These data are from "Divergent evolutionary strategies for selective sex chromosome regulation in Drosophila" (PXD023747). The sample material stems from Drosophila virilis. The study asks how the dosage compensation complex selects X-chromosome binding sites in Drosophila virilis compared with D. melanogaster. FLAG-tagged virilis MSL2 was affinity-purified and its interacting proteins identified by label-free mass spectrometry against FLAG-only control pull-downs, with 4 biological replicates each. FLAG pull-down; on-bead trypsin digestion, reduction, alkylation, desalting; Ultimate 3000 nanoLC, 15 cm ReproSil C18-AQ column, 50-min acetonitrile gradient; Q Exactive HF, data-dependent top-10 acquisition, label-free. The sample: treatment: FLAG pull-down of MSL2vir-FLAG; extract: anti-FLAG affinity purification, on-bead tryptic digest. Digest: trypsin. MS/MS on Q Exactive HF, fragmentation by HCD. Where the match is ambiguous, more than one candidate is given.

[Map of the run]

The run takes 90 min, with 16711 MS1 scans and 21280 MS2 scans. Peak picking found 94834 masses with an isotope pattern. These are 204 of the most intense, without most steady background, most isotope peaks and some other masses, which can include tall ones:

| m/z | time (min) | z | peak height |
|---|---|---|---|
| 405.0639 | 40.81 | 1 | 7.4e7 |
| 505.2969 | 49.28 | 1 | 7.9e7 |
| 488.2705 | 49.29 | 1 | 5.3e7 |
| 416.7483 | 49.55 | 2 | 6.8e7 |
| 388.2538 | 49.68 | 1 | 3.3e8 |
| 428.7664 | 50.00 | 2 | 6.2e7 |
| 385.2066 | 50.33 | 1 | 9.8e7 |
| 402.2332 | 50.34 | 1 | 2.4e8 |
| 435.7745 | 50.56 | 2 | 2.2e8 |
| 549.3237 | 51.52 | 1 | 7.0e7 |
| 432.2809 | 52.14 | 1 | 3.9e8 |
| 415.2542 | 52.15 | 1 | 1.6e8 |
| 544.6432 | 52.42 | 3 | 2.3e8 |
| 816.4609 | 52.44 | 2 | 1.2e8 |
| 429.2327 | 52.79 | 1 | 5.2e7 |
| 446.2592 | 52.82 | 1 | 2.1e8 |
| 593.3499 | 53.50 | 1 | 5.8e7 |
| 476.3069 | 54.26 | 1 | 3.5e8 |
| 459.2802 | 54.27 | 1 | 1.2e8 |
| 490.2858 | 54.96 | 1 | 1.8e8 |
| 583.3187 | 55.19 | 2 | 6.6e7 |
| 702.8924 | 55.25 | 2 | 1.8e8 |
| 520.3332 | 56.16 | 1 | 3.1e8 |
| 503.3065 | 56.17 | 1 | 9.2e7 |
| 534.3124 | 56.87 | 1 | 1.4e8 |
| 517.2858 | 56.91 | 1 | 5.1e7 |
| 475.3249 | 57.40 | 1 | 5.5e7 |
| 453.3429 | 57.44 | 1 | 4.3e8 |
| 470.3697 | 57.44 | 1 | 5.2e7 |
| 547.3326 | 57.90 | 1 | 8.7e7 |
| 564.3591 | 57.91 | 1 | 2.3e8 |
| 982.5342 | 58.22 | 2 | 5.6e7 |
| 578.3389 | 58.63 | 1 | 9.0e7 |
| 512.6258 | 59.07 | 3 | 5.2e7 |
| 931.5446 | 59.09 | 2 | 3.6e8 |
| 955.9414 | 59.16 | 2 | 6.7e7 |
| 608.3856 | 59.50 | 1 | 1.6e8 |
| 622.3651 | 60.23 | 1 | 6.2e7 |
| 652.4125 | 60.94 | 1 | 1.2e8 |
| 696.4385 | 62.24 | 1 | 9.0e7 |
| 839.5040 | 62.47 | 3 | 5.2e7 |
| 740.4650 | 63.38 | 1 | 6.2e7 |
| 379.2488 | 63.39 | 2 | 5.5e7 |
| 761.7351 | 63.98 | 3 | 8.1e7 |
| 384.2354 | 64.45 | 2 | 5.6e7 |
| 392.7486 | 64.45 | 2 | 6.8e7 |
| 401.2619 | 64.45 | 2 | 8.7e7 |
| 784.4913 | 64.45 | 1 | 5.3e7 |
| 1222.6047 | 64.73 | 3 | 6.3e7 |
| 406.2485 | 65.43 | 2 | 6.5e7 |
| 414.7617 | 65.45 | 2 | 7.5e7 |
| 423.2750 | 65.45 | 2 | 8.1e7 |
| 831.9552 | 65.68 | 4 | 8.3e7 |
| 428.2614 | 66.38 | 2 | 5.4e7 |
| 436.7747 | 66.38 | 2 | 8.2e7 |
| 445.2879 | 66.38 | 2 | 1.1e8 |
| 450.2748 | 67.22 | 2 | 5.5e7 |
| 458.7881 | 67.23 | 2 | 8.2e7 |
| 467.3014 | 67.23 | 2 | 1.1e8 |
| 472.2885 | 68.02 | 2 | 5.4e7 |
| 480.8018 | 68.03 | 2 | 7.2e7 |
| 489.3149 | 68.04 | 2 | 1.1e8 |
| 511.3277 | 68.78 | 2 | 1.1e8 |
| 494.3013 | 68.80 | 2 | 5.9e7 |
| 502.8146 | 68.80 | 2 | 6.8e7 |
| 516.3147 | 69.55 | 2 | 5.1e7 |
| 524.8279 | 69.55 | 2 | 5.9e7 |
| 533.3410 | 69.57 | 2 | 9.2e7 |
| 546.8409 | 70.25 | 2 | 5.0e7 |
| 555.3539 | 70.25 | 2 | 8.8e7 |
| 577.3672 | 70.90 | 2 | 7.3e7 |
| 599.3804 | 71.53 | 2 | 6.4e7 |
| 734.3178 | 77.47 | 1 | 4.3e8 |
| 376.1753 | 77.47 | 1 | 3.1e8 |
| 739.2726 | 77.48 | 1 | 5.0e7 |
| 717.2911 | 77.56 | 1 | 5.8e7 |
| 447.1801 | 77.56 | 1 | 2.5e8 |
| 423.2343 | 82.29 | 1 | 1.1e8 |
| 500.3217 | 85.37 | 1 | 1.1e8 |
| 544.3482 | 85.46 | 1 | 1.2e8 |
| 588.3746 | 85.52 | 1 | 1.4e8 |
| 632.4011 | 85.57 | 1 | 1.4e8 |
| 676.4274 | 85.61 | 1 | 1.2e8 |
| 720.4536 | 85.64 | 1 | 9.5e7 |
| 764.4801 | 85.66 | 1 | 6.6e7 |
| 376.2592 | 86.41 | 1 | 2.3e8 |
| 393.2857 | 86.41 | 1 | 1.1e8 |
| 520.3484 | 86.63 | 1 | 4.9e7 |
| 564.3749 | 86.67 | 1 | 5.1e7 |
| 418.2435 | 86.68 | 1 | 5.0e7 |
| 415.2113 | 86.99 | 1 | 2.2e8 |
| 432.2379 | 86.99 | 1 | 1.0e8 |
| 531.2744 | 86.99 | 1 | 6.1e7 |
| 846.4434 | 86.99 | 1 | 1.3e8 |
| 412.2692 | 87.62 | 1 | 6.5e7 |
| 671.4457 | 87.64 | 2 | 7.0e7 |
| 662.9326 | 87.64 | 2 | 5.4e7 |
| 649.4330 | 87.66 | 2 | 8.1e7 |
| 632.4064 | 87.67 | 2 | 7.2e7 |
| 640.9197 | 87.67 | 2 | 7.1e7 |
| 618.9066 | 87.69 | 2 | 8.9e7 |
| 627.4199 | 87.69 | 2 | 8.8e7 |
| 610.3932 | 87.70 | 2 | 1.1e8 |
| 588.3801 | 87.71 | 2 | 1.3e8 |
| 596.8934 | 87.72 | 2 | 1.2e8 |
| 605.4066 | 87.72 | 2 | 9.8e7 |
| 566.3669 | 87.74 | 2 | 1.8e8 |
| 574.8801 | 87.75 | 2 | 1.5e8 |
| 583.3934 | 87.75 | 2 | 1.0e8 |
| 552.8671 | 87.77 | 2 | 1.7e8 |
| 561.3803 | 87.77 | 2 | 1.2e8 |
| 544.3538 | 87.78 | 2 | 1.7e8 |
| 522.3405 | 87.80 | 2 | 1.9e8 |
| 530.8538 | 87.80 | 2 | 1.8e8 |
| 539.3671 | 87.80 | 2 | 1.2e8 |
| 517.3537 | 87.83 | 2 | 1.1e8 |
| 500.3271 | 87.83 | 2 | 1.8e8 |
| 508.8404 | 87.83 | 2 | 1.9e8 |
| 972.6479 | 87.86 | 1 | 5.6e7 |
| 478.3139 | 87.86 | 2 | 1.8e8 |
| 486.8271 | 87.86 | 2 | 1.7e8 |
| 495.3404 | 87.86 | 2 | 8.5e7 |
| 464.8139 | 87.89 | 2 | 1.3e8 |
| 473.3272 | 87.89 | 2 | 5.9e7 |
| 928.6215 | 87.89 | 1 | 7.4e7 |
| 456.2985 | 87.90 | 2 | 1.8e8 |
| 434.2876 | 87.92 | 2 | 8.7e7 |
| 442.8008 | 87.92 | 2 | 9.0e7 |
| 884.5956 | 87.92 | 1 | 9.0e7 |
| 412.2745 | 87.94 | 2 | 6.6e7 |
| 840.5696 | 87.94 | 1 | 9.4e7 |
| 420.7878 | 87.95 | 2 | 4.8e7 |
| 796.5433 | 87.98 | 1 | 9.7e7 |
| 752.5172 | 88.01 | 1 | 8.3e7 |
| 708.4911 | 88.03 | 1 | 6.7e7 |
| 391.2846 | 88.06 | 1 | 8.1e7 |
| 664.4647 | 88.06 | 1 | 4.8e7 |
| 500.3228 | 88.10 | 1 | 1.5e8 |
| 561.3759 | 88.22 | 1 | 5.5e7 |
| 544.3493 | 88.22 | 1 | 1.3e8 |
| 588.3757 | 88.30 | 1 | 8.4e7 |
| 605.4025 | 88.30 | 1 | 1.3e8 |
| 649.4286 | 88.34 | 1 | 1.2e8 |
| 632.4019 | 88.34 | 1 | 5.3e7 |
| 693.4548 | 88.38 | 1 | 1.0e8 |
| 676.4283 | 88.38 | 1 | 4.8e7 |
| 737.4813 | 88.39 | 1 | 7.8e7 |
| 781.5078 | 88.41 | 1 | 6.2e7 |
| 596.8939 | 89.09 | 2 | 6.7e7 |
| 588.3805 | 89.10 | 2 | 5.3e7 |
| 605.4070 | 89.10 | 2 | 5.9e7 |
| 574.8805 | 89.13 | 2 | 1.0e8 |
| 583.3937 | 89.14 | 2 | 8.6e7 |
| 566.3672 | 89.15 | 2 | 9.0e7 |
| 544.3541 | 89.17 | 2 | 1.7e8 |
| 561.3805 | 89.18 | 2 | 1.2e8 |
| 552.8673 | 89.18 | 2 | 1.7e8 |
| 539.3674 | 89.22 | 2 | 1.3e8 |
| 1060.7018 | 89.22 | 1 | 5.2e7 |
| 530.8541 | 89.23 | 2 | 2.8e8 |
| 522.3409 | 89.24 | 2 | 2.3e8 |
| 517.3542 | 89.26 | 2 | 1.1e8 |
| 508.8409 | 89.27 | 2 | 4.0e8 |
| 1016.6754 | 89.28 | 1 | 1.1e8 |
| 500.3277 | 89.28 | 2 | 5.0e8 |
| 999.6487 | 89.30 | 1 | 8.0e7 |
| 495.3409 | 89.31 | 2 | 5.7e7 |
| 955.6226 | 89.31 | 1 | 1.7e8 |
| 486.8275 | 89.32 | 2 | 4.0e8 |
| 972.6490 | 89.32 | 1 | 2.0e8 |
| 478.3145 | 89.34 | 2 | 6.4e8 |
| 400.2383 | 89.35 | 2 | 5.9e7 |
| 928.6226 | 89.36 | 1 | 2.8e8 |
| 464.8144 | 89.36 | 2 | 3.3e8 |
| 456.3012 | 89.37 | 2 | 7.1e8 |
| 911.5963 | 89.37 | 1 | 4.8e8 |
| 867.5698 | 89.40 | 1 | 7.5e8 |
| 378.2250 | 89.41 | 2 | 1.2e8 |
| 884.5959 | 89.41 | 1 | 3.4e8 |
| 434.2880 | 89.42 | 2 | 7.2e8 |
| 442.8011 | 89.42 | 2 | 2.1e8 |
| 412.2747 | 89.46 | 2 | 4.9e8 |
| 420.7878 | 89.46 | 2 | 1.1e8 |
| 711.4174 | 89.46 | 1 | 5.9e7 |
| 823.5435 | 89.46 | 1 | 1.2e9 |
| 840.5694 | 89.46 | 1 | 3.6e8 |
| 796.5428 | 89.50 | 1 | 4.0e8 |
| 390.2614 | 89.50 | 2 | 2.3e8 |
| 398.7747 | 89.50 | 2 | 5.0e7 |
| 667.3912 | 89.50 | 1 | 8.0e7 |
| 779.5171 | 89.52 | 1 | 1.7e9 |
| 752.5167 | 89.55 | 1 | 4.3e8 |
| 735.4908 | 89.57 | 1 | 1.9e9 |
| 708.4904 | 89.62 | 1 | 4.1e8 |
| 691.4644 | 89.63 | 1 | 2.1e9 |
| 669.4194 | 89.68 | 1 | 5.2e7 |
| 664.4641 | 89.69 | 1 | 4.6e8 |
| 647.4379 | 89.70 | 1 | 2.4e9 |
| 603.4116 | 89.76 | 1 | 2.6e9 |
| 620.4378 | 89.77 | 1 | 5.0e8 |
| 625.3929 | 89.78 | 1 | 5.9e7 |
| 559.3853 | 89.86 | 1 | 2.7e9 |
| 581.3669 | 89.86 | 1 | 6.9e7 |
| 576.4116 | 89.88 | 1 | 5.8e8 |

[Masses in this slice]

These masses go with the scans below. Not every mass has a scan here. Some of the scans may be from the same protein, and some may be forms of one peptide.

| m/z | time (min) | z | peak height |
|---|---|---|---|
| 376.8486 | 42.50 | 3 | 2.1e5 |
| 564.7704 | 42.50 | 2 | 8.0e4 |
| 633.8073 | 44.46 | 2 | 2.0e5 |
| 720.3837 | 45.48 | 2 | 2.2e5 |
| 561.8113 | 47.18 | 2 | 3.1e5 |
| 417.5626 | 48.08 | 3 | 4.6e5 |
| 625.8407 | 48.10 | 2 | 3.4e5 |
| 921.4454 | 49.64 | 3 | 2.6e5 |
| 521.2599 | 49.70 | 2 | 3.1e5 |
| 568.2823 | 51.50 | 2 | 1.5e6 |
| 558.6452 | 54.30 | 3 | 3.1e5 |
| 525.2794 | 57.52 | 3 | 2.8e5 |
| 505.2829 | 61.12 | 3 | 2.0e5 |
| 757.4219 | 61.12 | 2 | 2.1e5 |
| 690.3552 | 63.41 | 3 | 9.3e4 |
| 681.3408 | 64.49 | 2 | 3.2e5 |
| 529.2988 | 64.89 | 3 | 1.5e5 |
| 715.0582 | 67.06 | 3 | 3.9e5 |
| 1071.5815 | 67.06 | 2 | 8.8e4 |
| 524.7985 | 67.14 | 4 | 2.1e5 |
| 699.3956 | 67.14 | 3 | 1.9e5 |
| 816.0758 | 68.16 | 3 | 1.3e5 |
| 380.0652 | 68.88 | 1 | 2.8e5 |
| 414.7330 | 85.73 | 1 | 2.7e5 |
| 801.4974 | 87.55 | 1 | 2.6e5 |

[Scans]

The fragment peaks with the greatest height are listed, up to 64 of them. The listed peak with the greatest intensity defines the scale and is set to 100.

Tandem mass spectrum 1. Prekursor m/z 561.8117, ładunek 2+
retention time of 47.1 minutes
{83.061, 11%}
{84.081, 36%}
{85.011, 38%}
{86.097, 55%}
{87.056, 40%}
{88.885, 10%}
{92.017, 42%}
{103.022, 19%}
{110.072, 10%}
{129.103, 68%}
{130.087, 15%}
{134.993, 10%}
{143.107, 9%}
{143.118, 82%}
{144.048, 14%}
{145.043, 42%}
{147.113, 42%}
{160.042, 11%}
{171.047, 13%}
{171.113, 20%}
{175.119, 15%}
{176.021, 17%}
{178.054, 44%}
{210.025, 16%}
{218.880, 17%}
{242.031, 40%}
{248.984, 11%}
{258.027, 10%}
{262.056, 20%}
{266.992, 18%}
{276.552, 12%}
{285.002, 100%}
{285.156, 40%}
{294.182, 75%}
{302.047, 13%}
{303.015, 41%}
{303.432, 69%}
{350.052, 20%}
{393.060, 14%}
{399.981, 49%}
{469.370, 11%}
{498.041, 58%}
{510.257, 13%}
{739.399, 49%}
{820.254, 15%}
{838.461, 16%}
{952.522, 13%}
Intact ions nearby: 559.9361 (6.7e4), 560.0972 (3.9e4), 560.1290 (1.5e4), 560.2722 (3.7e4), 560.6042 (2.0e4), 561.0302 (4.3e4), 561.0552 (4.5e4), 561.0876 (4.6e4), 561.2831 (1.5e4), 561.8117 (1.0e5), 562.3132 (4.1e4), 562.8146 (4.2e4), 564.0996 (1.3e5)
Peak assignments: y1 +K 147.113; y2 +F 294.182; y4 +TD 510.257; y6 +TK 739.399; y7 +V 838.461; b2 +GL 171.113; b3 +N 285.156; y1-18 129.103; y1-17 130.087; a2 143.118; imm(K-17) 84.081; imm(L/I) 86.097; imm(N) 87.056
Sequence: GLNVTKTDFK - 0.99
From: Pre-rRNA-processing protein Ipi1 N-terminal domain-containing protein (Dvir\GJ19399, B4M1Y6)

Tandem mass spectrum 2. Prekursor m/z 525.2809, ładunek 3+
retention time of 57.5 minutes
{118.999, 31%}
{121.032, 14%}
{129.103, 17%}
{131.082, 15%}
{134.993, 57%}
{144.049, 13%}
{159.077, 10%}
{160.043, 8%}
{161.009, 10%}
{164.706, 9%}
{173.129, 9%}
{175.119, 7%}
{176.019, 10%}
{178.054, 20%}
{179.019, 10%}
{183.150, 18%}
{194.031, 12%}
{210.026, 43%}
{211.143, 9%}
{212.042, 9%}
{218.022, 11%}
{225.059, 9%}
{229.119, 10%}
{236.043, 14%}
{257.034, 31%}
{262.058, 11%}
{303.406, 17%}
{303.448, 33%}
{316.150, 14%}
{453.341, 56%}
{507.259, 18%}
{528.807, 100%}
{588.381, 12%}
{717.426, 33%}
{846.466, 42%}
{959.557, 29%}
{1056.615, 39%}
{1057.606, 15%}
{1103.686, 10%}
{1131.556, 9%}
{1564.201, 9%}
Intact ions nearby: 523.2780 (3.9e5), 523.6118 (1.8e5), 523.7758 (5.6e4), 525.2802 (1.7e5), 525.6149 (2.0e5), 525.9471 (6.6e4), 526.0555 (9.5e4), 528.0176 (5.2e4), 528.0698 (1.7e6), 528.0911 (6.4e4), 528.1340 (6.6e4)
Peak assignments: y1 +R 175.119; y5 588.381; y6 +E 717.426; y7 +E 846.466; y8 +L 959.557; y9 +P 1056.615; y9^2 528.807; b2 +AS 159.077; a2 131.082; internal SLD 316.150
Sequence: ASLDMPLEEATLKR - 0.99
From: Uncharacterized protein, isoform A (Dvir\GJ12793, B4LI40)

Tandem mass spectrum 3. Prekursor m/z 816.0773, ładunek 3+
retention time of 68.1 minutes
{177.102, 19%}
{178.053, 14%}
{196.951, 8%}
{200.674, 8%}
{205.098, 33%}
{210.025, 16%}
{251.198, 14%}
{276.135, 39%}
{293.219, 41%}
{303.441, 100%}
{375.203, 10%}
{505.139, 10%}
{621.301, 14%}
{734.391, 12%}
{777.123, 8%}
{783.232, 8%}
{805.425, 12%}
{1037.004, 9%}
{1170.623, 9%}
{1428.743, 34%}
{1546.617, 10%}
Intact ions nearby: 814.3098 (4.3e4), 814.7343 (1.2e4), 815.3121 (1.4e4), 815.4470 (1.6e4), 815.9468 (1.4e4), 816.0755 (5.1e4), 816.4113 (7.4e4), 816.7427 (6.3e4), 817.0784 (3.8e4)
Peak assignments: y5 621.301; y6 +I 734.391; y7 +A 805.425; y13 1428.743; b2 +GF 205.098; b3 +A 276.135; b4 +V 375.203; a2 177.102
Sequence: GFAVVEYDHPVEAVQAISMLDR - 0.90
From: Uncharacterized protein, isoform A (Dvir\GJ23846, B4LY31)

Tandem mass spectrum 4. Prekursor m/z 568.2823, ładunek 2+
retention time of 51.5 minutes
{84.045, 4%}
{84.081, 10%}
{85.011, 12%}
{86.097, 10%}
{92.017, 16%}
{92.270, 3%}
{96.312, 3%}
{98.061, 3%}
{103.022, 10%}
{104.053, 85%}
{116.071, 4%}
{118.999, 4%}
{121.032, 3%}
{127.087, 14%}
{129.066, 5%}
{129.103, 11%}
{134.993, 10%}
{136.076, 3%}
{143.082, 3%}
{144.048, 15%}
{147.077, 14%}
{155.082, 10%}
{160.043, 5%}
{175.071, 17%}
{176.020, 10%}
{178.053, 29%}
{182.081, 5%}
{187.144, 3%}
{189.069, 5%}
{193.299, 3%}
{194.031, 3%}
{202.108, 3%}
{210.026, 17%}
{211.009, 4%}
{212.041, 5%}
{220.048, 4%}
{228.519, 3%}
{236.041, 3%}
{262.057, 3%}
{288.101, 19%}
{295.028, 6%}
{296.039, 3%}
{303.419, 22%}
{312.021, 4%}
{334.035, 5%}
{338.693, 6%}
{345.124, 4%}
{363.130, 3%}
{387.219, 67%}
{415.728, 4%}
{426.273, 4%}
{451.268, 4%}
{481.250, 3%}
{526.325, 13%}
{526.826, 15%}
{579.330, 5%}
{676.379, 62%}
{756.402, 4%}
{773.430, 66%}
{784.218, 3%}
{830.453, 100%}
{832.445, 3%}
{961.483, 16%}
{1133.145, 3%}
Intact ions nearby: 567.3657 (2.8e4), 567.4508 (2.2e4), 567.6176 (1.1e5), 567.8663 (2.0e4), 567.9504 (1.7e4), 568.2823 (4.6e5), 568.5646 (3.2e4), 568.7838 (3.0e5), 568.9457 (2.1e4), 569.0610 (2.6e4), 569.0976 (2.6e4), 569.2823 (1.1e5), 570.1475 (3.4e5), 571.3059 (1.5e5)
Peak assignments: y1 +Y 182.081; y3 +RL 451.268; y4 +Q 579.330; y5 +P 676.379; y5^2 338.693; y6 +P 773.430; y6^2 387.219; y7 +G 830.453; y7^2 415.728; y8^2 +M 481.250; b2 +SS 175.071; b4 +MG 363.130; y6-17 756.402; b3-18 288.101; b4-18 345.124; a2 147.077; internal GP-28 127.087; internal GP 155.082; internal MG 189.069; imm(Q-17) 84.045; imm(L/I) 86.097; imm(M) 104.053; imm(Y) 136.076
Sequence: SSMGPPQRLY - 0.99
From: Large ribosomal subunit protein uL1 (Dvir\GJ11814, B4LDM3)

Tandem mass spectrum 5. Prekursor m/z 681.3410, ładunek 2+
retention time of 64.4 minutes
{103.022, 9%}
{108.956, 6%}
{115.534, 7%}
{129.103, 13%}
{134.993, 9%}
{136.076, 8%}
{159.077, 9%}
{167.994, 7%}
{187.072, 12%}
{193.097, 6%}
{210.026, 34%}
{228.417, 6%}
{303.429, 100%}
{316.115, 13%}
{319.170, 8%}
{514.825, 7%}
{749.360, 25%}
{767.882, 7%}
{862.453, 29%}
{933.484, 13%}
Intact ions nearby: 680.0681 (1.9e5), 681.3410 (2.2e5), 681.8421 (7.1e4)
Peak assignments: y3 +GSR 319.170; y7 749.360; y8 +I 862.453; y9 +A 933.484; b2 +DA 187.072; b3 +E 316.115; a2 159.077
Sequence: DAELAIALMDGSR - 0.99
From: Uncharacterized protein, isoform A (Dvir\GJ23846, B4LY31)

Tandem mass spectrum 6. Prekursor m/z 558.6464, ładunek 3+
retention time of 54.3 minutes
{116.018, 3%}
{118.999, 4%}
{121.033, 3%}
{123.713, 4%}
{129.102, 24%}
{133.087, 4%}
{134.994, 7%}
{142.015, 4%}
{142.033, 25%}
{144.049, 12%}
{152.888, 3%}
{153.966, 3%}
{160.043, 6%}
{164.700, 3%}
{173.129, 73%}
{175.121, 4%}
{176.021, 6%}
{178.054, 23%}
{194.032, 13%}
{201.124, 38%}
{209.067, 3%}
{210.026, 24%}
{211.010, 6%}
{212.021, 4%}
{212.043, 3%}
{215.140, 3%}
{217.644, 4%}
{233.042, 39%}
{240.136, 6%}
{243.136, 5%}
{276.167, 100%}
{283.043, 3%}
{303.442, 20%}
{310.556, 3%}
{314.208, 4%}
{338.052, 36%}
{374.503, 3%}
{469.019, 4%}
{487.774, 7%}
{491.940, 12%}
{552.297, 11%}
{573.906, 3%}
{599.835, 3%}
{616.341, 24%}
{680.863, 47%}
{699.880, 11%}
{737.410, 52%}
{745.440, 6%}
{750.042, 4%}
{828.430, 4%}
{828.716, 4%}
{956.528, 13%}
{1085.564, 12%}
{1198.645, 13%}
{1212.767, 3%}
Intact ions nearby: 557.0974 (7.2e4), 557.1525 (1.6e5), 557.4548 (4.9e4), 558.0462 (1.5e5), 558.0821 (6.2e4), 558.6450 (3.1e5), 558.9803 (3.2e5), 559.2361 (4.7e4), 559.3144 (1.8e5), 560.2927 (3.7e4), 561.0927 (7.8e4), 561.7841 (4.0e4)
Peak assignments: y1 +R 175.121; y2 +T 276.167; y8^2 487.774; y9^2 +E 552.297; y10^2 +K 616.341; y11^2 +E 680.863; y12^2 +L 737.410; y12^3 491.940; b2 +SL 201.124; b3 +L 314.208; b12^2 699.880; y8-18 956.528; y9-18 1085.564; a2 173.129; internal LE-28 215.140; internal LE 243.136
Sequence: SLLEKEINTVRDTR - 0.99
From: Signal recognition particle receptor subunit beta (Dvir\GJ12305, B4LEM4)

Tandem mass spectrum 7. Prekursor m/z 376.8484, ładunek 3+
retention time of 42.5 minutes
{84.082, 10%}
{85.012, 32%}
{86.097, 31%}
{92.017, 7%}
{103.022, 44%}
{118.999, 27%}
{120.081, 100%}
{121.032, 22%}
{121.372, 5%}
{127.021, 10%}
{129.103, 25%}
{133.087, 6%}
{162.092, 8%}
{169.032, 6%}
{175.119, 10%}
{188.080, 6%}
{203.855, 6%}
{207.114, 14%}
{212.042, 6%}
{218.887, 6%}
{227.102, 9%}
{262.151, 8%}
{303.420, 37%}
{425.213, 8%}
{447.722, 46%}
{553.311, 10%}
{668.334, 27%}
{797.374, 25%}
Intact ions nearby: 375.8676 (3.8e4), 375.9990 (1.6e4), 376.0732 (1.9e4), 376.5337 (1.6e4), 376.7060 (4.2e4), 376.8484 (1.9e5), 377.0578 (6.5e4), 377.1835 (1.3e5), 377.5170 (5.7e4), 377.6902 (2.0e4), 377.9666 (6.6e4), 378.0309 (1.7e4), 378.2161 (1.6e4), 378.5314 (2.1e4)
Peak assignments: y1 +R 175.119; y2 +S 262.151; y3 +Y 425.213; y4 +K 553.311; y5 +D 668.334; y6 +E 797.374; y7^2 +P 447.722; a2 207.114; internal PE 227.102; imm(K-17) 84.082; imm(F) 120.081
Sequence: FSPEDKYSR - 0.99
From: Nucleolar protein 10 (Dvir\GJ20125, B4LKP4)

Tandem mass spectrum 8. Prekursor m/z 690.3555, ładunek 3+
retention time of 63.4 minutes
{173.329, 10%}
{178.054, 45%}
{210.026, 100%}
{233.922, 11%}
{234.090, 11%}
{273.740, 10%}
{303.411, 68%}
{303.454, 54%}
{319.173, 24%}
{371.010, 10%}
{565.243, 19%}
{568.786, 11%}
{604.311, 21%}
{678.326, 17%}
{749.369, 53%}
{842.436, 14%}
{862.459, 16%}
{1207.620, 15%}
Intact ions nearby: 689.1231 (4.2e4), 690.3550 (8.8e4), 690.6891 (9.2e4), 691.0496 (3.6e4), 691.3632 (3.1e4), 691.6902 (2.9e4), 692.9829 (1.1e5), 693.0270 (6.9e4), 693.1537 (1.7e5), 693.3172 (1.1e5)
Compared with scan 5, this peptide measures about 707.38 Da heavier. Recurring here: scan 5's y3, y7 and y8.
Peak assignments: y3 +GSR 319.173; y5 +MD 565.243; y6 +L 678.326; y7 +A 749.369; y8 +I 862.459; b9^2 568.786; b10 +A 1207.620; b10^2 604.311
Sequence: FFKERDAELAIALMDGSR - 0.90
From: Uncharacterized protein, isoform A (Dvir\GJ23846, B4LY31)

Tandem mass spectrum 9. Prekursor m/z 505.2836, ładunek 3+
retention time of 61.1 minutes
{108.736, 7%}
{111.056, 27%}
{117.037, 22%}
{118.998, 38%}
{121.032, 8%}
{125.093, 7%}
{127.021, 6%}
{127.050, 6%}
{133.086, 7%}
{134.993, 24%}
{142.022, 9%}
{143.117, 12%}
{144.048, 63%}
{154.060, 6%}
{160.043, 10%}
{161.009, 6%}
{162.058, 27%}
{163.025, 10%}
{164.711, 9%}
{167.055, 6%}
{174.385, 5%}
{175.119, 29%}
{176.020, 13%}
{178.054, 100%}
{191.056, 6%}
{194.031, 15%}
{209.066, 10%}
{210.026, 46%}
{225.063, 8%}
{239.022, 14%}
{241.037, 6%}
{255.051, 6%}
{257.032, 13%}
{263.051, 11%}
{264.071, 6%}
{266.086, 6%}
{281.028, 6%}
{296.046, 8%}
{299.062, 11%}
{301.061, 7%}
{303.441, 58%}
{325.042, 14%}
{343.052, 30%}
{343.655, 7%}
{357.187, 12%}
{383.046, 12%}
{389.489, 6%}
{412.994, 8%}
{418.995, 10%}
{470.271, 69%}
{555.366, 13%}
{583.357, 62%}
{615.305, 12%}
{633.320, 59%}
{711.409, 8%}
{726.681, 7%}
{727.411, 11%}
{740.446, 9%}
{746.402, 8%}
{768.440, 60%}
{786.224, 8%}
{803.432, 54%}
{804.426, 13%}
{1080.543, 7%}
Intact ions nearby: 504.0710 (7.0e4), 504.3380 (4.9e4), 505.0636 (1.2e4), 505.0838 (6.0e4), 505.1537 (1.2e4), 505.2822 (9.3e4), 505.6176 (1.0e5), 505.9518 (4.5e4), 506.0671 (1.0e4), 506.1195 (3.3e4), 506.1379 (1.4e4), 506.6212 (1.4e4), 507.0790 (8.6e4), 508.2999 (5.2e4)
Peak assignments: y1 +R 175.119; y5 633.320; y6 +L 746.402; y7 +G 803.432; b3 +RAE 357.187; b4 +L 470.271; b5 +L 583.357; b6 +Q 711.409; b7 +G 768.440; y5-18 615.305; a7 740.446
Sequence: RAELLQGLESLER - 0.99
From: Uncharacterized protein, isoform A (Dvir\GJ12793, B4LI40)

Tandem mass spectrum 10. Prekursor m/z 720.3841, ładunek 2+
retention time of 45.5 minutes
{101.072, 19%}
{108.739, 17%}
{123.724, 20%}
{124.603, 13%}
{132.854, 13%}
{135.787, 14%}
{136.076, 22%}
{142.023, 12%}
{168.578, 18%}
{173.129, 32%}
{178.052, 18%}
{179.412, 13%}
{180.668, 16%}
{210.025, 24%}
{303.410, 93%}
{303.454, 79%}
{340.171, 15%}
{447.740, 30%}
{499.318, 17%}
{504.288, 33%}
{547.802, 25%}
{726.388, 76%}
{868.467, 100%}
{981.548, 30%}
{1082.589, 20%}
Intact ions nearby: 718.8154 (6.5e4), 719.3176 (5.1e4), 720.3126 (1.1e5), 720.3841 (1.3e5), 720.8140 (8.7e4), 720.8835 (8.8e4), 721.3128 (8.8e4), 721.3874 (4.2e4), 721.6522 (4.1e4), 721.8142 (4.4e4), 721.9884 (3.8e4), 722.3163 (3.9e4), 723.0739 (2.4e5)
Peak assignments: y7 726.388; y9 +AA 868.467; y10 +I 981.548; y11 +T 1082.589; a1 101.072
Sequence: QTQTIAAPASAQPR - 0.90
From: Uncharacterized protein, isoform A (Dvir\GJ12793, B4LI40)

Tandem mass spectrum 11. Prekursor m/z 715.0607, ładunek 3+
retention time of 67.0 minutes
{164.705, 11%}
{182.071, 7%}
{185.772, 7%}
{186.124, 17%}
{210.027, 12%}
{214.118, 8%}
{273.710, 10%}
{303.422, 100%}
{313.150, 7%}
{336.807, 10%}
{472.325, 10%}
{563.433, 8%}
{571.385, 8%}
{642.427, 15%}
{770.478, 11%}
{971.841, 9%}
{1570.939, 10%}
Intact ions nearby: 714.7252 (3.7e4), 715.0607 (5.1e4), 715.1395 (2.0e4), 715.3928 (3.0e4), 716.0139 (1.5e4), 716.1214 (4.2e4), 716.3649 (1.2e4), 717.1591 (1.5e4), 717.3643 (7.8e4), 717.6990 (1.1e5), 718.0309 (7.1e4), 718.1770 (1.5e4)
Peak assignments: y4 472.325; y5 +V 571.385; y6 +A 642.427; y8 +GA 770.478; b2 +NV 214.118; a2 186.124
Sequence: NVLKFPSDEDLNGAAVALLR as its M+1 isotope - 0.85
From: procollagen-proline 4-dioxygenase (Dvir\GJ24502, B4LYM5)

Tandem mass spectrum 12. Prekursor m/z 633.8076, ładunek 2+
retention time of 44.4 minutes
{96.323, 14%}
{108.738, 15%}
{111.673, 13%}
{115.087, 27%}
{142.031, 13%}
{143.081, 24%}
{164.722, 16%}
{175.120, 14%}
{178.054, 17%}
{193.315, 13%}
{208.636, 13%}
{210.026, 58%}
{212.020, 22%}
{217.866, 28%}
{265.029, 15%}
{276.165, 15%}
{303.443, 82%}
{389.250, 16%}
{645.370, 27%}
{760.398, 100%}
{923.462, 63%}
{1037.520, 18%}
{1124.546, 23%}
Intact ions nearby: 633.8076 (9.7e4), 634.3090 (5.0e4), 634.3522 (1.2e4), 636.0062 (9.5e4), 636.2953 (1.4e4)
Peak assignments: y1 +R 175.120; y2 +T 276.165; y3 +L 389.250; y5 +QQ 645.370; y6 +D 760.398; y7 +Y 923.462; y8 +N 1037.520; y9 +S 1124.546; b2 +AA 143.081; a2 115.087
Sequence: AASNYDQQLTR - 0.99
From: G protein pathway suppressor 2 (Dvir\GJ15122, B4MFB1)

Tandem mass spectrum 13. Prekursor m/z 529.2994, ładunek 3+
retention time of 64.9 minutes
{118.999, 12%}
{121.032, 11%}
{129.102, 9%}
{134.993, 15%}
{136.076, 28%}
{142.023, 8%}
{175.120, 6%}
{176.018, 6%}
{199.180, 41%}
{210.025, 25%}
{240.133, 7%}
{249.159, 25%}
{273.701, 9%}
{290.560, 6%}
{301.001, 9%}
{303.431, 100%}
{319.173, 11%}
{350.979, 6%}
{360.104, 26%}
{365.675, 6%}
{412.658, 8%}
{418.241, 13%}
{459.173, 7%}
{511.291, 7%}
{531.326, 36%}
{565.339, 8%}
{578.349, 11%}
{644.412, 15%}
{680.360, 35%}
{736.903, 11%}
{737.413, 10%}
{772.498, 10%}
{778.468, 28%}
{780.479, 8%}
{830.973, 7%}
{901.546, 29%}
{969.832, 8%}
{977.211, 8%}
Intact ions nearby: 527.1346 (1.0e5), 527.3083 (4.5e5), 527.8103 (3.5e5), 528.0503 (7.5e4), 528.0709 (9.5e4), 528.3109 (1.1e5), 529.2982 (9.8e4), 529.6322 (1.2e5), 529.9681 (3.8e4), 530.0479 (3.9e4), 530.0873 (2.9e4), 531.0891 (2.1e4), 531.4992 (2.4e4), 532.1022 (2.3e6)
Peak assignments: y1 +R 175.120; y3 +SG 319.173; y4 +V 418.241; y5 +L 531.326; y6 +I 644.412; y7 +K 772.498; y8 +E 901.546; y10^2 +EV 565.339; y12^2 +DD 680.360; y13^2 +L 736.903; a2 199.180; internal DDE 360.104; internal DDEV 459.173
Sequence: LLDDEVEKILVSGR - 0.99
From: Uncharacterized protein, isoform A (Dvir\GJ19941, B4LMZ0)

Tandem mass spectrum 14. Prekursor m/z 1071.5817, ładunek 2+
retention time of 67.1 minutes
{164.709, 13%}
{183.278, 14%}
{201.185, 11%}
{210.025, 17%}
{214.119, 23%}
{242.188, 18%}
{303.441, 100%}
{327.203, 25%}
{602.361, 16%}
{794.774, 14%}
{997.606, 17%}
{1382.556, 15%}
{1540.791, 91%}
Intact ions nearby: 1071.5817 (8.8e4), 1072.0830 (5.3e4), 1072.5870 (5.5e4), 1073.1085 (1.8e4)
Peak assignments: y10 997.606; y15 1540.791; b2 +NV 214.119; b3 +L 327.203; b5 +KF 602.361; internal LK 242.188
Sequence: NVLKFPSDEDLNGAAVALLR - 0.60
From: procollagen-proline 4-dioxygenase (Dvir\GJ24502, B4LYM5), if the peptide is right

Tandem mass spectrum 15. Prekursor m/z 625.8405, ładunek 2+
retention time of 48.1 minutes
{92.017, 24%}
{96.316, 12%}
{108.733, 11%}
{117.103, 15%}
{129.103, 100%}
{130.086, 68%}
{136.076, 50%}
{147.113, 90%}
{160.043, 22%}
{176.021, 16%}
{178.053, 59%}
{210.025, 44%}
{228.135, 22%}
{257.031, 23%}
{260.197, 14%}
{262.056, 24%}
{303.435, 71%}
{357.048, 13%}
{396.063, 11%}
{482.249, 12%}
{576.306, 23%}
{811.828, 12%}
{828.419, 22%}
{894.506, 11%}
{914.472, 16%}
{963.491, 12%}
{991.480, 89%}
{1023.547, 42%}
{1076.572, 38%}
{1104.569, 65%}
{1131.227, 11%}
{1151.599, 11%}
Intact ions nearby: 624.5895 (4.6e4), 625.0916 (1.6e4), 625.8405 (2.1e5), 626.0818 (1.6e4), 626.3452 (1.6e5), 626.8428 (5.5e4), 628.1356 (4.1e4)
Peak assignments: y1 +K 147.113; y2 +L 260.197; y7 894.506; y8 +E 1023.547; y9 +Q 1151.599; y9^2 576.306; b2 +VQ 228.135; b7 828.419; b8 +Y 991.480; b9 +L 1104.569; y1-18 129.103; y1-17 130.086; a8 963.491; a9 1076.572; imm(Y) 136.076
Sequence: VQEDRLSYLK - 0.99
From: procollagen-proline 4-dioxygenase (Dvir\GJ24502, B4LYM5)

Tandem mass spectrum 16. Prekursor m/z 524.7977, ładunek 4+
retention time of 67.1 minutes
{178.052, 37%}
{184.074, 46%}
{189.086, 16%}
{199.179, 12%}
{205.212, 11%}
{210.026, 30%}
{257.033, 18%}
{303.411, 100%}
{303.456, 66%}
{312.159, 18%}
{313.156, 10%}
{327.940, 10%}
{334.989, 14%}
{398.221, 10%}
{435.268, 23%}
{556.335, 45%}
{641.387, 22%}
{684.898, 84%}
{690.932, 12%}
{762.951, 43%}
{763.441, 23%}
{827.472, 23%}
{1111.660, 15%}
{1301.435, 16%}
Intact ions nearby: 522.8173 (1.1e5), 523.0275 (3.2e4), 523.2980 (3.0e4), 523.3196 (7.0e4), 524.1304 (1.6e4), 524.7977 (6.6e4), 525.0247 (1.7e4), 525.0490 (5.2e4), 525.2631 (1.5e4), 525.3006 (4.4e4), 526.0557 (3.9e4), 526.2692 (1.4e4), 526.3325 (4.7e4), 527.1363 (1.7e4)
Peak assignments: y7^2 435.268; y9 +LE 1111.660; y9^2 556.335; y11^2 +GI 641.387; y12^2 +S 684.898; y14^2 +GV 762.951; y15^2 +E 827.472; b3-18 312.159; a2 189.086
Sequence: DTLLEGVSGILEHSLTKKR - 0.90
From: Large ribosomal subunit protein uL1 (Dvir\GJ11814, B4LDM3)

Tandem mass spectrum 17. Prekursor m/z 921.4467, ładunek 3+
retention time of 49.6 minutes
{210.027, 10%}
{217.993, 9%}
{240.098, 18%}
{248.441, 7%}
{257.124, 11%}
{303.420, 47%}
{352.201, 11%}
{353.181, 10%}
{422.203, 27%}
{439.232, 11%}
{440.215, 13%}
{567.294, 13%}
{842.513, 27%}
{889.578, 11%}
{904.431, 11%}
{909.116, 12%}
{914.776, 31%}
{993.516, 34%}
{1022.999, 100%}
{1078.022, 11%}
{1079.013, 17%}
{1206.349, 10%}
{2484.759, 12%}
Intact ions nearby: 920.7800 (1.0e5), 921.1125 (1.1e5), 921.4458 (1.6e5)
Peak assignments: y3 +YTR 439.232; y4 +Q 567.294; y8 993.516; y20^2 1022.999; b2 +QQ 257.124; y3-17 422.203; y21-18^2 1078.022; b2-17 240.098; b3-18 352.201; b3-17 353.181; b4-17 440.215; precursor-18^3 914.776
Sequence: QQLSMQPAAGSSAGQTSHGQQIQYTR as its M+2 isotope - 0.60
From: G protein pathway suppressor 2 (Dvir\GJ15122, B4MFB1), if the peptide is right

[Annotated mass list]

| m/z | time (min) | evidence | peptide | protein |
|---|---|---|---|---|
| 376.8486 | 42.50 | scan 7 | FSPEDKYSR | Nucleolar protein 10 (B4LKP4) |
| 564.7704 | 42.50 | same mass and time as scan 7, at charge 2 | FSPEDKYSR | Nucleolar protein 10 (B4LKP4) |
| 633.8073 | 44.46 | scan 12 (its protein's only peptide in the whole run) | AASNYDQQLTR | G protein pathway suppressor 2 (B4MFB1) (rests on one peptide) |
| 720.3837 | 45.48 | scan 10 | QTQTIAAPASAQPR | Uncharacterized protein, isoform A (B4LI40) |
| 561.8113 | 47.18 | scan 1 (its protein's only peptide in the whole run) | GLNVTKTDFK | Pre-rRNA-processing protein Ipi1 N-terminal domain-containing protein (B4M1Y6) (rests on one peptide) |
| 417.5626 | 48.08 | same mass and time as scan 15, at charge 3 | VQEDRLSYLK | procollagen-proline 4-dioxygenase (B4LYM5) |
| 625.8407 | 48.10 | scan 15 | VQEDRLSYLK | procollagen-proline 4-dioxygenase (B4LYM5) |
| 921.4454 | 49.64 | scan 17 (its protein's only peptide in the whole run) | QQLSMQPAAGSSAGQTSHGQQIQYTR as its M+2 isotope (uncertain) | G protein pathway suppressor 2 (B4MFB1), if the peptide is right (rests on one peptide) |
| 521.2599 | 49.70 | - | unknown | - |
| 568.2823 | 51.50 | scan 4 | SSMGPPQRLY | Large ribosomal subunit protein uL1 (B4LDM3) |
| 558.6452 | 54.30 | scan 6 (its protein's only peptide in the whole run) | SLLEKEINTVRDTR | Signal recognition particle receptor subunit beta (B4LEM4) (rests on one peptide) |
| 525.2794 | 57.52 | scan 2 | ASLDMPLEEATLKR | Uncharacterized protein, isoform A (B4LI40) |
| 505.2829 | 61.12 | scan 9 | RAELLQGLESLER | Uncharacterized protein, isoform A (B4LI40) |
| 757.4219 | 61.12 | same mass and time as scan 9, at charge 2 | RAELLQGLESLER | Uncharacterized protein, isoform A (B4LI40) |
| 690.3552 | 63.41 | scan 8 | FFKERDAELAIALMDGSR | Uncharacterized protein, isoform A (B4LY31) |
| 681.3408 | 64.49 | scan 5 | DAELAIALMDGSR | Uncharacterized protein, isoform A (B4LY31) |
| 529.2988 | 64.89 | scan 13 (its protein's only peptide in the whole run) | LLDDEVEKILVSGR | Uncharacterized protein, isoform A (B4LMZ0) (rests on one peptide) |
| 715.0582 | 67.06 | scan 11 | NVLKFPSDEDLNGAAVALLR as its M+1 isotope | procollagen-proline 4-dioxygenase (B4LYM5) |
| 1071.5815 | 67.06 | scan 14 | NVLKFPSDEDLNGAAVALLR (uncertain) | procollagen-proline 4-dioxygenase (B4LYM5), if the peptide is right |
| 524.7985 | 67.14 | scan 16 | DTLLEGVSGILEHSLTKKR | Large ribosomal subunit protein uL1 (B4LDM3) |
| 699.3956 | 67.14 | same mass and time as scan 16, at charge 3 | DTLLEGVSGILEHSLTKKR | Large ribosomal subunit protein uL1 (B4LDM3) |
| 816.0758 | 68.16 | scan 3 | GFAVVEYDHPVEAVQAISMLDR | Uncharacterized protein, isoform A (B4LY31) |
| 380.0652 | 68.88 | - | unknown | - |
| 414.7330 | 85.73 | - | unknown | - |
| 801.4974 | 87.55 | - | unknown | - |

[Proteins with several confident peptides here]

- Scans 2, 9 and 10: 3 peptides of Uncharacterized protein, isoform A (Dvir\GJ12793, B4LI40). These scans cover residues 291-304, 547-560 and 882-894 of its 964 residues.
- Scans 3, 5 and 8: 3 peptides of Uncharacterized protein, isoform A (Dvir\GJ23846, B4LY31). These scans cover residues 266-287 and 616-633 of its 644 residues.
- Scans 4 and 16: 2 peptides of Large ribosomal subunit protein uL1 (Dvir\GJ11814, B4LDM3). These scans cover residues 8-26 and 208-217 of its 217 residues.
- Scans 11 and 15: 2 peptides of procollagen-proline 4-dioxygenase (Dvir\GJ24502, B4LYM5). These scans cover residues 54-63 and 125-144 of its 552 residues. Scan 14 may belong here too.